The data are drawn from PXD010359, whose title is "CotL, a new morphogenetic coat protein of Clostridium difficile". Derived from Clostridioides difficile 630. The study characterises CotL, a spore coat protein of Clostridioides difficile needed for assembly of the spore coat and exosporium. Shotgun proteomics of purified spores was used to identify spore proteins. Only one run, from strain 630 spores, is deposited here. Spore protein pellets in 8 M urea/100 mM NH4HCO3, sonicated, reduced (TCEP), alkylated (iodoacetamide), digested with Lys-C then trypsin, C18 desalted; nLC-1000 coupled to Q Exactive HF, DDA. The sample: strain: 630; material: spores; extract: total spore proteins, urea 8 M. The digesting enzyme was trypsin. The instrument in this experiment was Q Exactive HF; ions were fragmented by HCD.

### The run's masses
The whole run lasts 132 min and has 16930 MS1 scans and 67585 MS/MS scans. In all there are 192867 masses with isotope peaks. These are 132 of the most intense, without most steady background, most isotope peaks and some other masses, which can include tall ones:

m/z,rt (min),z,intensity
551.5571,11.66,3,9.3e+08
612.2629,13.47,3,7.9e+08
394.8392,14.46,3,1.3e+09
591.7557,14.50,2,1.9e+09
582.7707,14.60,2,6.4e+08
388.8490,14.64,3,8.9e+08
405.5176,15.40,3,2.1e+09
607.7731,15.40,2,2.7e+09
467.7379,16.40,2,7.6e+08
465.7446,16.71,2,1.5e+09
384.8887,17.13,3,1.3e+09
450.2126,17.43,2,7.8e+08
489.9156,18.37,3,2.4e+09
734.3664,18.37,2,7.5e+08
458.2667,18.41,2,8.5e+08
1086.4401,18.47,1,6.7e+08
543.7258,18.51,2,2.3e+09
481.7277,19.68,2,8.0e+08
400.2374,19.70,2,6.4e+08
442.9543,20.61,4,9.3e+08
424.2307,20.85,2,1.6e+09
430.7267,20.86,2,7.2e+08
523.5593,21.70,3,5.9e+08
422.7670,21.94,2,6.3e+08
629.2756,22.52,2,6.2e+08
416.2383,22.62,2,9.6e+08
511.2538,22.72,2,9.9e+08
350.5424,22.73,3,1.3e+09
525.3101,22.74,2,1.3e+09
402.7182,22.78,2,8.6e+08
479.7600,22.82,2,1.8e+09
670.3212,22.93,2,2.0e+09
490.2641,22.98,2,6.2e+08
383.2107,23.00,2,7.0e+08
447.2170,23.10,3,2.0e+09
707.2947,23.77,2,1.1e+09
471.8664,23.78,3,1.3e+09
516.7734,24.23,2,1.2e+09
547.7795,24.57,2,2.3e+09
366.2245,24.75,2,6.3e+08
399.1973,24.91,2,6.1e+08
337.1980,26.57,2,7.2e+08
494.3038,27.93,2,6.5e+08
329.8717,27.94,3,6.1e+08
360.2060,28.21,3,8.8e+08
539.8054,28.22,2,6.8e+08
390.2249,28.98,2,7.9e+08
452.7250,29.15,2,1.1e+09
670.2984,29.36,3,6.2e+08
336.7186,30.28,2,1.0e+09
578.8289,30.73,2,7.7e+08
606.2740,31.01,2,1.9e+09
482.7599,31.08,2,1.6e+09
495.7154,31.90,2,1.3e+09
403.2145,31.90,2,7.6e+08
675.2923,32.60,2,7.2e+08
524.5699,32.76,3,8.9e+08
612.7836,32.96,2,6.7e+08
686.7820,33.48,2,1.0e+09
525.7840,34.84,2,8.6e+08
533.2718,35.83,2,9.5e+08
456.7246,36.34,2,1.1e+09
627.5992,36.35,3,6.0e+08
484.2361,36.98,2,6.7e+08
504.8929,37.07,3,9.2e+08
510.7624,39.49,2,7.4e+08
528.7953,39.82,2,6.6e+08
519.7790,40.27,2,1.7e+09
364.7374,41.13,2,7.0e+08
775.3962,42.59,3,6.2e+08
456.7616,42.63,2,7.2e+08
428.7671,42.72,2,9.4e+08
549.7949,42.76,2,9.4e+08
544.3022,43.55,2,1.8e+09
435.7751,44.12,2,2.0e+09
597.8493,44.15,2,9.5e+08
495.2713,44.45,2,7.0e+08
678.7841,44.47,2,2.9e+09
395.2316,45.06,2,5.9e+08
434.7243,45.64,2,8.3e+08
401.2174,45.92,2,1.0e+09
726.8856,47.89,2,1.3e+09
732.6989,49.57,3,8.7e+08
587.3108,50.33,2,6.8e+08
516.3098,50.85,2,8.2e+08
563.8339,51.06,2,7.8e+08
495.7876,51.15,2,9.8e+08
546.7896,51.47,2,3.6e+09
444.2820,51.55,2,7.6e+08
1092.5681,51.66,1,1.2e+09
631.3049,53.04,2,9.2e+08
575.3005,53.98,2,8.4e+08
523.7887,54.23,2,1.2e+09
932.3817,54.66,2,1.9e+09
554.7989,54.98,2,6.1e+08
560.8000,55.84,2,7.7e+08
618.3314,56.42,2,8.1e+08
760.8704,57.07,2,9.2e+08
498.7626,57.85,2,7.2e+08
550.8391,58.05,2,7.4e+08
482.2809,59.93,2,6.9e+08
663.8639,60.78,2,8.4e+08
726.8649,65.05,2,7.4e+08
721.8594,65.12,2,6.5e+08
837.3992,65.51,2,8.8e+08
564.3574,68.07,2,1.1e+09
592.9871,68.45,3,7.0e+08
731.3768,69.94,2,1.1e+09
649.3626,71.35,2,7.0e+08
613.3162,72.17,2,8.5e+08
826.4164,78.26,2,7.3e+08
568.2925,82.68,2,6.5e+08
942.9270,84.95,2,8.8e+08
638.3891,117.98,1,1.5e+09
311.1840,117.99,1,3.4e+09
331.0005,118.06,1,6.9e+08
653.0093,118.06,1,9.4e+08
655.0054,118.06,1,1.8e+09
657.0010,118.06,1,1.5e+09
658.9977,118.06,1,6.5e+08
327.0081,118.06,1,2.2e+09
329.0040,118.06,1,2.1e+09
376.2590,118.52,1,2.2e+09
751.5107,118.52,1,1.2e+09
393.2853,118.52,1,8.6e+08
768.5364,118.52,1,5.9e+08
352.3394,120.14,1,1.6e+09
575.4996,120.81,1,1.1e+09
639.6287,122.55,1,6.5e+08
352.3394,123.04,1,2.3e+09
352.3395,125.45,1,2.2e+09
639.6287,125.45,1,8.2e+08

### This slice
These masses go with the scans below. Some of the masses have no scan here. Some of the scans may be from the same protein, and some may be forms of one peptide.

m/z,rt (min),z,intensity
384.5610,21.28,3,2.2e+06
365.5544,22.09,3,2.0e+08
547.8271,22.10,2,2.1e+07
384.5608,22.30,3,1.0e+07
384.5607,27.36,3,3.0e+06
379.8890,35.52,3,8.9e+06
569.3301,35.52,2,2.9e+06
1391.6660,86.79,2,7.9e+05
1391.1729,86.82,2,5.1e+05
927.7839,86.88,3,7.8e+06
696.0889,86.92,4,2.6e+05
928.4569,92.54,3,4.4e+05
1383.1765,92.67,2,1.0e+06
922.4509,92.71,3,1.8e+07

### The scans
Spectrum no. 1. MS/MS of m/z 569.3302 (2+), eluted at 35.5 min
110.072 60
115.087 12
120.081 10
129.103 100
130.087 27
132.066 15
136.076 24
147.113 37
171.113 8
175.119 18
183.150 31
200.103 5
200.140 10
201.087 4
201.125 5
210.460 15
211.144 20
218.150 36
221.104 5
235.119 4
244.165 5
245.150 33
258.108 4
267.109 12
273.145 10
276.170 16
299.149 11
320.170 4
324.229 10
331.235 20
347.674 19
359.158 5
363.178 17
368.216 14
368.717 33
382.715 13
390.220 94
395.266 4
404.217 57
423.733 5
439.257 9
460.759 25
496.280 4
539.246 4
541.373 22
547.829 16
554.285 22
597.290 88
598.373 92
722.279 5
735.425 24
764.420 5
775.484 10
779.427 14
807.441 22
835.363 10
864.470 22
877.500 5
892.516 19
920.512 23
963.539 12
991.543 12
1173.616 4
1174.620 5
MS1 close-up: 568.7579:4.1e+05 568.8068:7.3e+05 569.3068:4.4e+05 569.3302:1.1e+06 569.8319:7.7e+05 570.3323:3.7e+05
Labelled peaks: [(147.113, "y1 +K"), (218.150, "y2 +A"), (331.235, "y3 +L"), (541.373, "y5 +PL"), (775.484, "y7 +PH"), (363.178, "b2 +(carb)-YR"), (597.290, "b4 +PH"), (299.149, "b4(2+)"), (347.674, "b5(2+) +P"), (404.217, "b6(2+) +L"), (920.512, "b7 +L"), (460.759, "b7(2+)"), (991.543, "b8 +A"), (496.280, "b8(2+)"), (129.103, "y1-H2O"), (130.087, "y1-NH3"), (200.140, "y2-H2O"), (201.125, "y2-NH3"), (892.516, "a7"), (324.229, "int PLL"), (395.266, "int PLLA"), (110.072, "immonium H"), (136.076, "immonium Y")]
Call: (carb)-YRPHPLLAK, probability 0.80

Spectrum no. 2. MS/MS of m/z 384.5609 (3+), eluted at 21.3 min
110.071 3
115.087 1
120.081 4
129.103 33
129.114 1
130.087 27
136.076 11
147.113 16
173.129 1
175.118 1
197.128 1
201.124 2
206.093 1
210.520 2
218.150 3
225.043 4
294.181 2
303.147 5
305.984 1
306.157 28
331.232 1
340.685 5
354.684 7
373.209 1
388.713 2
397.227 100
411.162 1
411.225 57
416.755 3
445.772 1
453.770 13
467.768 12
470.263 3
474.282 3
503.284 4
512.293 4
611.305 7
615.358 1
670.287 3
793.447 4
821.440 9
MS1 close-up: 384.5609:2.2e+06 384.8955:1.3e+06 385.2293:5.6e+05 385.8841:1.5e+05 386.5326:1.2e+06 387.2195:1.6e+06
Labelled peaks: [(147.113, "y1 +K"), (218.150, "y2 +A"), (331.232, "y3 +L"), (416.755, "y7(2+)"), (611.305, "b4"), (306.157, "b4(2+)"), (354.684, "b5(2+) +P"), (821.440, "b6 +L"), (411.225, "b6(2+)"), (467.768, "b7(2+) +L"), (503.284, "b8(2+) +A"), (129.103, "y1-H2O"), (130.087, "y1-NH3"), (201.124, "y2-NH3"), (303.147, "b2-NH3"), (793.447, "a6"), (615.358, "int PH(cam)PLL"), (110.071, "immonium H"), (129.114, "immonium R"), (136.076, "immonium Y")]
Call: YRPH(cam)PLLAK, probability 0.70

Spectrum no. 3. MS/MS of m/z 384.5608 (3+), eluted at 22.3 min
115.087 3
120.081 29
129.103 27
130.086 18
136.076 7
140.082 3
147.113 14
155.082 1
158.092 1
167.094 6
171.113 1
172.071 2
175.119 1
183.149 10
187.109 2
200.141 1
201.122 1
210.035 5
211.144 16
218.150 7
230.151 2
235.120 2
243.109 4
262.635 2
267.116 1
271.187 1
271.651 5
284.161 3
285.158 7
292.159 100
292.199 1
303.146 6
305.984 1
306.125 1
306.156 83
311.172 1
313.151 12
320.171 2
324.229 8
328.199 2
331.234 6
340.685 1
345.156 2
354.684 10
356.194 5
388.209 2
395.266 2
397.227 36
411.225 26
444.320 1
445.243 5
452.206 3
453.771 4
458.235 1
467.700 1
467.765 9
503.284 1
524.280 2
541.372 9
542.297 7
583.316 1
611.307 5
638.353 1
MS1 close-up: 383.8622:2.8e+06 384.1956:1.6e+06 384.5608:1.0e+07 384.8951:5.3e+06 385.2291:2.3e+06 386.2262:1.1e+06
Labelled peaks: [(147.113, "y1 +K"), (218.150, "y2 +A"), (331.234, "y3 +L"), (444.320, "y4 +L"), (541.372, "y5 +P"), (271.187, "y5(2+)"), (320.171, "b2 +YR"), (611.307, "b4 +PH(cam)"), (306.156, "b4(2+)"), (354.684, "b5(2+) +P"), (411.225, "b6(2+) +L"), (467.765, "b7(2+) +L"), (503.284, "b8(2+) +A"), (129.103, "y1-H2O"), (130.086, "y1-NH3"), (200.141, "y2-H2O"), (201.122, "y2-NH3"), (303.146, "b2-NH3"), (324.229, "int PLL"), (395.266, "int PLLA"), (136.076, "immonium Y")]
Call: YRPH(cam)PLLAK, probability 0.75

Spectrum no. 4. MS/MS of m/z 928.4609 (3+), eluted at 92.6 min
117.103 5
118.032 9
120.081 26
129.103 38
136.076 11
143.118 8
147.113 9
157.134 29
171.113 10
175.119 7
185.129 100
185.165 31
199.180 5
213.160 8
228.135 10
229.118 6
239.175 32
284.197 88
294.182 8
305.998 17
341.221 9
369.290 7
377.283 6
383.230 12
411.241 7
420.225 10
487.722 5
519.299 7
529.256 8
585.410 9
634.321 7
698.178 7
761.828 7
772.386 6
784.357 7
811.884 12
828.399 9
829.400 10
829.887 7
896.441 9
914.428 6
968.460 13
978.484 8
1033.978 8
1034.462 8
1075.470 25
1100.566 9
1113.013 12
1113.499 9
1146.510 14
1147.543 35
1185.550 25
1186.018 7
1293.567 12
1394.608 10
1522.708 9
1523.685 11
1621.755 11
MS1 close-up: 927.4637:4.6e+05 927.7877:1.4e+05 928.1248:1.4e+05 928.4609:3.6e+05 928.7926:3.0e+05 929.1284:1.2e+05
Labelled peaks: [(147.113, "y1 +K"), (420.225, "y3 +C(cam)L"), (519.299, "y4 +V"), (634.321, "y5 +D"), (828.399, "y7 +GH"), (1075.470, "y9 +SC(cam)"), (1146.510, "y10 +A"), (1293.567, "y11 +F"), (1394.608, "y12 +T"), (1522.708, "y13 +Q"), (761.828, "y13(2+)"), (1621.755, "y14 +V"), (896.441, "y16(2+) +GI"), (968.460, "y18(2+) +GS"), (185.129, "b2 +LA"), (284.197, "b3 +V"), (129.103, "y1-H2O"), (157.134, "a2"), (143.118, "int AV-CO"), (171.113, "int AV"), (185.165, "int VI-CO"), (213.160, "int VI"), (228.135, "int VQ"), (341.221, "int IVQ"), (120.081, "immonium F"), (829.400, "y7 iso1")]
Call: LAVIGSGTM(ox)GSGIVQTFASC(cam)GHDVC(cam)LK isolated at M+2, probability 0.90

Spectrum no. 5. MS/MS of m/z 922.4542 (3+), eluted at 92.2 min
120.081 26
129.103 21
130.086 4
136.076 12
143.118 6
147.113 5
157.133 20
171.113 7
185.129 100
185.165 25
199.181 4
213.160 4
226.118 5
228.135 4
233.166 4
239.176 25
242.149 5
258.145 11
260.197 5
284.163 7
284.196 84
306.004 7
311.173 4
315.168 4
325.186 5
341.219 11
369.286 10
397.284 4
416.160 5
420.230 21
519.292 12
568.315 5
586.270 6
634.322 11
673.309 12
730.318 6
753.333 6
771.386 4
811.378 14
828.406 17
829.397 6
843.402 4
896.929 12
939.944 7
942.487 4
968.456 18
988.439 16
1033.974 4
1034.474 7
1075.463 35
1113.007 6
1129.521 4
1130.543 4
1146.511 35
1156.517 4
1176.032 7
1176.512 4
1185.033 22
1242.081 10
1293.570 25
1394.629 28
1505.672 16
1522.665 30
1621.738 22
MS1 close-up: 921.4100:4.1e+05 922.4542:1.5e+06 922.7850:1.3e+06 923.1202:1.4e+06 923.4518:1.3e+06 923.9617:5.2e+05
Labelled peaks: [(147.113, "y1 +K"), (260.197, "y2 +L"), (420.230, "y3 +C(cam)"), (519.292, "y4 +V"), (634.322, "y5 +D"), (771.386, "y6 +H"), (828.406, "y7 +G"), (988.439, "y8 +C(cam)"), (1075.463, "y9 +S"), (1146.511, "y10 +A"), (1293.570, "y11 +F"), (1394.629, "y12 +T"), (1522.665, "y13 +Q"), (1621.738, "y14 +V"), (811.378, "y14(2+)"), (939.944, "y17(2+) +SGI"), (968.456, "y18(2+) +G"), (1033.974, "y19(2+) +M"), (1113.007, "y21(2+) +GT"), (1156.517, "y22(2+) +S"), (1185.033, "y23(2+) +G"), (185.129, "b2 +LA"), (284.196, "b3 +V"), (397.284, "b4 +I"), (129.103, "y1-H2O"), (130.086, "y1-NH3"), (1505.672, "y13-NH3"), (753.333, "y13-NH3(2+)"), (1176.032, "y23-H2O(2+)"), (1176.512, "y23-NH3(2+)"), (157.133, "a2"), (369.286, "a4"), (143.118, "int AV-CO"), (171.113, "int AV"), (185.165, "int VI-CO"), (213.160, "int VI"), (228.135, "int VQ"), (258.145, "int IGS"), (315.168, "int IGSG"), (341.219, "int IVQ"), (120.081, "immonium F"), (1034.474, "y19(2+) iso1")]
Call: LAVIGSGTMGSGIVQTFASC(cam)GHDVC(cam)LK, probability 0.99

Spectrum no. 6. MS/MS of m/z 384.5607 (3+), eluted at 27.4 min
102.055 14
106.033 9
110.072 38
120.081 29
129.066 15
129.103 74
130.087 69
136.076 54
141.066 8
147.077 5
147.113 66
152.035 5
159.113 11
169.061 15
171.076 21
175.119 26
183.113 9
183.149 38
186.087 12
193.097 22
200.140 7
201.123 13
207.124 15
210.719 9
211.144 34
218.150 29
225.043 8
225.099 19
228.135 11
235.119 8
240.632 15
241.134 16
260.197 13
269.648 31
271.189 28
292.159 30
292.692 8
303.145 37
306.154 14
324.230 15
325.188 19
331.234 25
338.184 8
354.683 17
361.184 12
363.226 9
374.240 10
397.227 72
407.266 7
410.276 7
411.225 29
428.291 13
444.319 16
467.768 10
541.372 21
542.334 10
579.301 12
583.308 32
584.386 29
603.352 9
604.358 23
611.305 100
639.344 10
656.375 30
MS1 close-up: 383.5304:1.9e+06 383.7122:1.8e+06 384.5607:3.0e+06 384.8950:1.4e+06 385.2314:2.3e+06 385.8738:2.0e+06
Labelled peaks: [(147.113, "y1 +K"), (218.150, "y2 +A"), (331.234, "y3 +L"), (444.319, "y4 +L"), (541.372, "y5 +P"), (271.189, "y5(2+)"), (611.305, "b4"), (306.154, "b4(2+)"), (354.683, "b5(2+) +P"), (411.225, "b6(2+) +L"), (467.768, "b7(2+) +L"), (129.103, "y1-H2O"), (130.087, "y1-NH3"), (200.140, "y2-H2O"), (201.123, "y2-NH3"), (303.145, "b2-NH3"), (583.308, "a4"), (324.230, "int PLL"), (110.072, "immonium H"), (136.076, "immonium Y")]
Call: YRPH(cam)PLLAK, probability 0.60; alternatively (cam)-YRPHPLLAK, probability 0.15
These differ only in where the modification sits.

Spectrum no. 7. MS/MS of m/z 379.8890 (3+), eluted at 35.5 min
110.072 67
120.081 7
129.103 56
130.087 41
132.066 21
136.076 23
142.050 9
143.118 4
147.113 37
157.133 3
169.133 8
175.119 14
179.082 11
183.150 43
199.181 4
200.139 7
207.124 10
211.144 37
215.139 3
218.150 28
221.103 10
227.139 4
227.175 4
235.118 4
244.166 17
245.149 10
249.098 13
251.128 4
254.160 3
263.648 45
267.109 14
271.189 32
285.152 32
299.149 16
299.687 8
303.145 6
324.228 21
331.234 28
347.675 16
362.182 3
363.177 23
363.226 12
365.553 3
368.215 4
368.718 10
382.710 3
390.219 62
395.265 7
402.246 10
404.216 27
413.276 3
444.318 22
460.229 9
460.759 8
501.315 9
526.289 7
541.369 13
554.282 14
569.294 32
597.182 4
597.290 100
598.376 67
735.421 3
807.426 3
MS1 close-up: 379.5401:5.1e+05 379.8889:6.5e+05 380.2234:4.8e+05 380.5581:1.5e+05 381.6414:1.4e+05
Labelled peaks: [(147.113, "y1 +K"), (218.150, "y2 +A"), (331.234, "y3 +L"), (444.318, "y4 +L"), (541.369, "y5 +P"), (271.189, "y5(2+)"), (363.177, "b2 +(carb)-YR"), (460.229, "b3 +P"), (597.290, "b4 +H"), (299.149, "b4(2+)"), (347.675, "b5(2+) +P"), (807.426, "b6 +L"), (404.216, "b6(2+)"), (460.759, "b7(2+) +L"), (129.103, "y1-H2O"), (130.087, "y1-NH3"), (200.139, "y2-H2O"), (179.082, "a1"), (569.294, "a4"), (183.150, "int PL-CO"), (199.181, "int LL-CO"), (207.124, "int PH-CO"), (211.144, "int PL"), (227.175, "int LL"), (235.118, "int PH"), (254.160, "int RP"), (324.228, "int PLL"), (395.265, "int PLLA"), (110.072, "immonium H"), (136.076, "immonium Y")]
Call: (carb)-YRPHPLLAK, probability 0.75

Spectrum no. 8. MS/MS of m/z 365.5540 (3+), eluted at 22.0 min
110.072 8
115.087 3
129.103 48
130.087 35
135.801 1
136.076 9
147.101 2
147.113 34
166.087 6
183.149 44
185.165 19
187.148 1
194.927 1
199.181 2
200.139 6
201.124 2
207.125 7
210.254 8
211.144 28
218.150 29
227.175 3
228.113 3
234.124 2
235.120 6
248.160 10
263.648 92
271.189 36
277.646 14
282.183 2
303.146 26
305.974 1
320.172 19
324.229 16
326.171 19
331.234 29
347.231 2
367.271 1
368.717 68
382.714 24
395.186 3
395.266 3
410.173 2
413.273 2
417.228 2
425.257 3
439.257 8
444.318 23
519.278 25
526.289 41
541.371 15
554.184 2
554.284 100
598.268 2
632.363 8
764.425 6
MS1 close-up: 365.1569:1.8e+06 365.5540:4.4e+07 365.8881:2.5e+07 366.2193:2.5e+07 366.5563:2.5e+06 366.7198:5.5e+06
Labelled peaks: [(147.113, "y1 +K"), (218.150, "y2 +A"), (331.234, "y3 +L"), (444.318, "y4 +L"), (541.371, "y5 +P"), (271.189, "y5(2+)"), (320.172, "b2 +YR"), (417.228, "b3 +P"), (554.284, "b4 +H"), (277.646, "b4(2+)"), (326.171, "b5(2+) +P"), (764.425, "b6 +L"), (382.714, "b6(2+)"), (439.257, "b7(2+) +L"), (129.103, "y1-H2O"), (130.087, "y1-NH3"), (200.139, "y2-H2O"), (201.124, "y2-NH3"), (303.146, "b2-NH3"), (526.289, "a4"), (183.149, "int PL-CO"), (199.181, "int LL-CO"), (207.125, "int PH-CO"), (211.144, "int PL"), (227.175, "int LL"), (235.120, "int PH"), (324.229, "int PLL"), (395.266, "int PLLA"), (110.072, "immonium H"), (136.076, "immonium Y")]
Call: YRPHPLLAK, probability 0.99

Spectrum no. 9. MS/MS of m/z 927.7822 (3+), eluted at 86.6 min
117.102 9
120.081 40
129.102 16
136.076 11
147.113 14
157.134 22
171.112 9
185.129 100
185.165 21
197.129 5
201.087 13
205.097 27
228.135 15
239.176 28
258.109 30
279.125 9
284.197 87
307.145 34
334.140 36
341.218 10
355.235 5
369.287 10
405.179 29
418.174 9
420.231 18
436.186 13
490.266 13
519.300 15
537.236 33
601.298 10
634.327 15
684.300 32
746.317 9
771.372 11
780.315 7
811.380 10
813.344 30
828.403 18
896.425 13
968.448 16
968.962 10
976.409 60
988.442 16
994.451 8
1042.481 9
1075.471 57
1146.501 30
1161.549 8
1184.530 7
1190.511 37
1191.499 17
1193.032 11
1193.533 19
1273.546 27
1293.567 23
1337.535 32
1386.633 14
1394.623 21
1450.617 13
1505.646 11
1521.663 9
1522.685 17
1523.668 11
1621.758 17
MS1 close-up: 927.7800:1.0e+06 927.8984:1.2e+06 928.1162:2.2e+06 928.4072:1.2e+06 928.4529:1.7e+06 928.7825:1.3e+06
Compared with scan 5, the neutral mass is about 15.98 Da heavier. The peaks in common include that scan's y9, y10, y11, y12, y13, y14, y14(2+) and y18(2+). Moved by the same mass, divided by the ion's charge: that scan's y23(2+) to 1193.032.
Labelled peaks: [(147.113, "y1 +K"), (420.231, "y3 +C(cam)L"), (519.300, "y4 +V"), (634.327, "y5 +D"), (771.372, "y6 +H"), (828.403, "y7 +G"), (988.442, "y8 +C(cam)"), (1075.471, "y9 +S"), (1146.501, "y10 +A"), (1293.567, "y11 +F"), (1394.623, "y12 +T"), (1522.685, "y13 +Q"), (1621.758, "y14 +V"), (811.380, "y14(2+)"), (896.425, "y16(2+) +GI"), (968.448, "y18(2+) +GS"), (1193.032, "y23(2+)"), (185.129, "b2 +LA"), (284.197, "b3 +V"), (129.102, "y1-H2O"), (1505.646, "y13-NH3"), (1184.530, "y23-NH3(2+)"), (157.134, "a2"), (171.112, "int AV"), (228.135, "int VQ"), (341.218, "int IVQ"), (120.081, "immonium F"), (1193.533, "y23(2+) iso1")]
Call: LAVIGSGTM(ox)GSGIVQTFASC(cam)GHDVC(cam)LK, probability 0.99
Looks chimeric with: FGEALM(ox)DVYEFTEC(cam)K, charge 2, m/z 927.90; its peaks: b2 205.097, y2 307.145, b3 334.140, b4 405.179, y3 436.186, y4 537.236, y5 684.300, y6 813.344, y7 976.409, y9 1190.511, y10 1337.535, y11 1450.617, y12 1521.663

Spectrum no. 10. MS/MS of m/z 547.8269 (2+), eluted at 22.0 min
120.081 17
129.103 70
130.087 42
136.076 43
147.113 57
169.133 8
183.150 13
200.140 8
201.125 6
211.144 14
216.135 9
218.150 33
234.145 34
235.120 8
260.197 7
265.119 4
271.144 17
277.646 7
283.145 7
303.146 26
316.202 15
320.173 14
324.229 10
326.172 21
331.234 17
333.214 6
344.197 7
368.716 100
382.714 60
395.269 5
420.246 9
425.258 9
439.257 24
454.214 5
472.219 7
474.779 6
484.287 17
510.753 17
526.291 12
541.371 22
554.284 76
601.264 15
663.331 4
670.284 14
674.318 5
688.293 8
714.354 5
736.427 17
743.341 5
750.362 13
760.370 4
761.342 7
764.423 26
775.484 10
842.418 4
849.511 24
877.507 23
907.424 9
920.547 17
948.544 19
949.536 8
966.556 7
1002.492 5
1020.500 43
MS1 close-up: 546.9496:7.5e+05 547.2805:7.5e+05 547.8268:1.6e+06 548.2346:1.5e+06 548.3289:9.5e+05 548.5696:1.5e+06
Same neutral mass as scan 8, in a different charge state and at about the same time. Shared peaks include scan 8's b5(2+), b6, b6(2+), b7(2+), y1, y2, y3 and y5.
Labelled peaks: [(147.113, "y1 +K"), (218.150, "y2 +A"), (331.234, "y3 +L"), (541.371, "y5 +PL"), (775.484, "y7 +PH"), (320.173, "b2 +YR"), (554.284, "b4 +PH"), (277.646, "b4(2+)"), (326.172, "b5(2+) +P"), (764.423, "b6 +L"), (382.714, "b6(2+)"), (877.507, "b7 +L"), (439.257, "b7(2+)"), (948.544, "b8 +A"), (474.779, "b8(2+)"), (129.103, "y1-H2O"), (130.087, "y1-NH3"), (200.140, "y2-H2O"), (201.125, "y2-NH3"), (303.146, "b2-NH3"), (526.291, "a4"), (736.427, "a6"), (849.511, "a7"), (920.547, "a8"), (183.150, "int PL-CO"), (211.144, "int PL"), (235.120, "int PH"), (324.229, "int PLL"), (395.269, "int PLLA"), (136.076, "immonium Y")]
Call: YRPHPLLAK, probability 0.99

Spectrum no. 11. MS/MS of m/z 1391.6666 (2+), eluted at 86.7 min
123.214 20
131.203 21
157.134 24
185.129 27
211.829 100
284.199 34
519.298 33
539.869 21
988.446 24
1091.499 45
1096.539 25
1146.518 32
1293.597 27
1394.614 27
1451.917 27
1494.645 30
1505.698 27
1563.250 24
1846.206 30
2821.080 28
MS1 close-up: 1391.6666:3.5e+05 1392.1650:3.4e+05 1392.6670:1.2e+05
Labelled peaks: [(519.298, "y4"), (988.446, "y8"), (1146.518, "y10 +AS"), (1293.597, "y11 +F"), (1394.614, "y12 +T"), (185.129, "b2 +LA"), (284.199, "b3 +V"), (157.134, "a2")]
Call: LAVIGSGTM(ox)GSGIVQTFASC(cam)GHDVC(cam)LK isolated at M+1, probability 0.65; alternatively LAVIGSGTM(ox)GSGIVQ(deam)TFASC(cam)GHDVC(cam)LK, probability 0.25
The extra dalton could be deamidation or an isotope peak.

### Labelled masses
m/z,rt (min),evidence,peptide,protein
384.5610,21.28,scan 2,YRPH(cam)PLLAK (uncertain),"a variant or close relative of hbd, if the peptide is right"
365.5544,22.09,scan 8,YRPHPLLAK,a variant or close relative of hbd
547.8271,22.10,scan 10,YRPHPLLAK,a variant or close relative of hbd
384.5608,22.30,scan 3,YRPH(cam)PLLAK (uncertain),"a variant or close relative of hbd, if the peptide is right"
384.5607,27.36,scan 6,YRPH(cam)PLLAK (uncertain),"a variant or close relative of hbd, if the peptide is right"
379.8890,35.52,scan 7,(carb)-YRPHPLLAK (uncertain),"a variant or close relative of hbd, if the peptide is right"
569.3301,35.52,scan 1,(carb)-YRPHPLLAK (uncertain),"a variant or close relative of hbd, if the peptide is right"
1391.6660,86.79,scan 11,LAVIGSGTM(ox)GSGIVQTFASC(cam)GHDVC(cam)LK isolated at M+1 (uncertain),hbd
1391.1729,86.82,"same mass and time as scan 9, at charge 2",LAVIGSGTM(ox)GSGIVQTFASC(cam)GHDVC(cam)LK,hbd
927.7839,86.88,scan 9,LAVIGSGTM(ox)GSGIVQTFASC(cam)GHDVC(cam)LK,hbd
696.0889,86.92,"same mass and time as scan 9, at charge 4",LAVIGSGTM(ox)GSGIVQTFASC(cam)GHDVC(cam)LK,hbd
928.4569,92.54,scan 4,LAVIGSGTM(ox)GSGIVQTFASC(cam)GHDVC(cam)LK isolated at M+2,hbd
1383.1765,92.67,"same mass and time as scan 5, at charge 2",LAVIGSGTMGSGIVQTFASC(cam)GHDVC(cam)LK,hbd
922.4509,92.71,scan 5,LAVIGSGTMGSGIVQTFASC(cam)GHDVC(cam)LK,hbd

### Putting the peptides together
- Scans 4, 5, 8, 9, 10 and 11: 2 peptides of 3-hydroxybutyryl-CoA dehydrogenase (hbd, P45364) or of its close relatives. Scans 1, 2, 3, 6 and 7 may belong here too.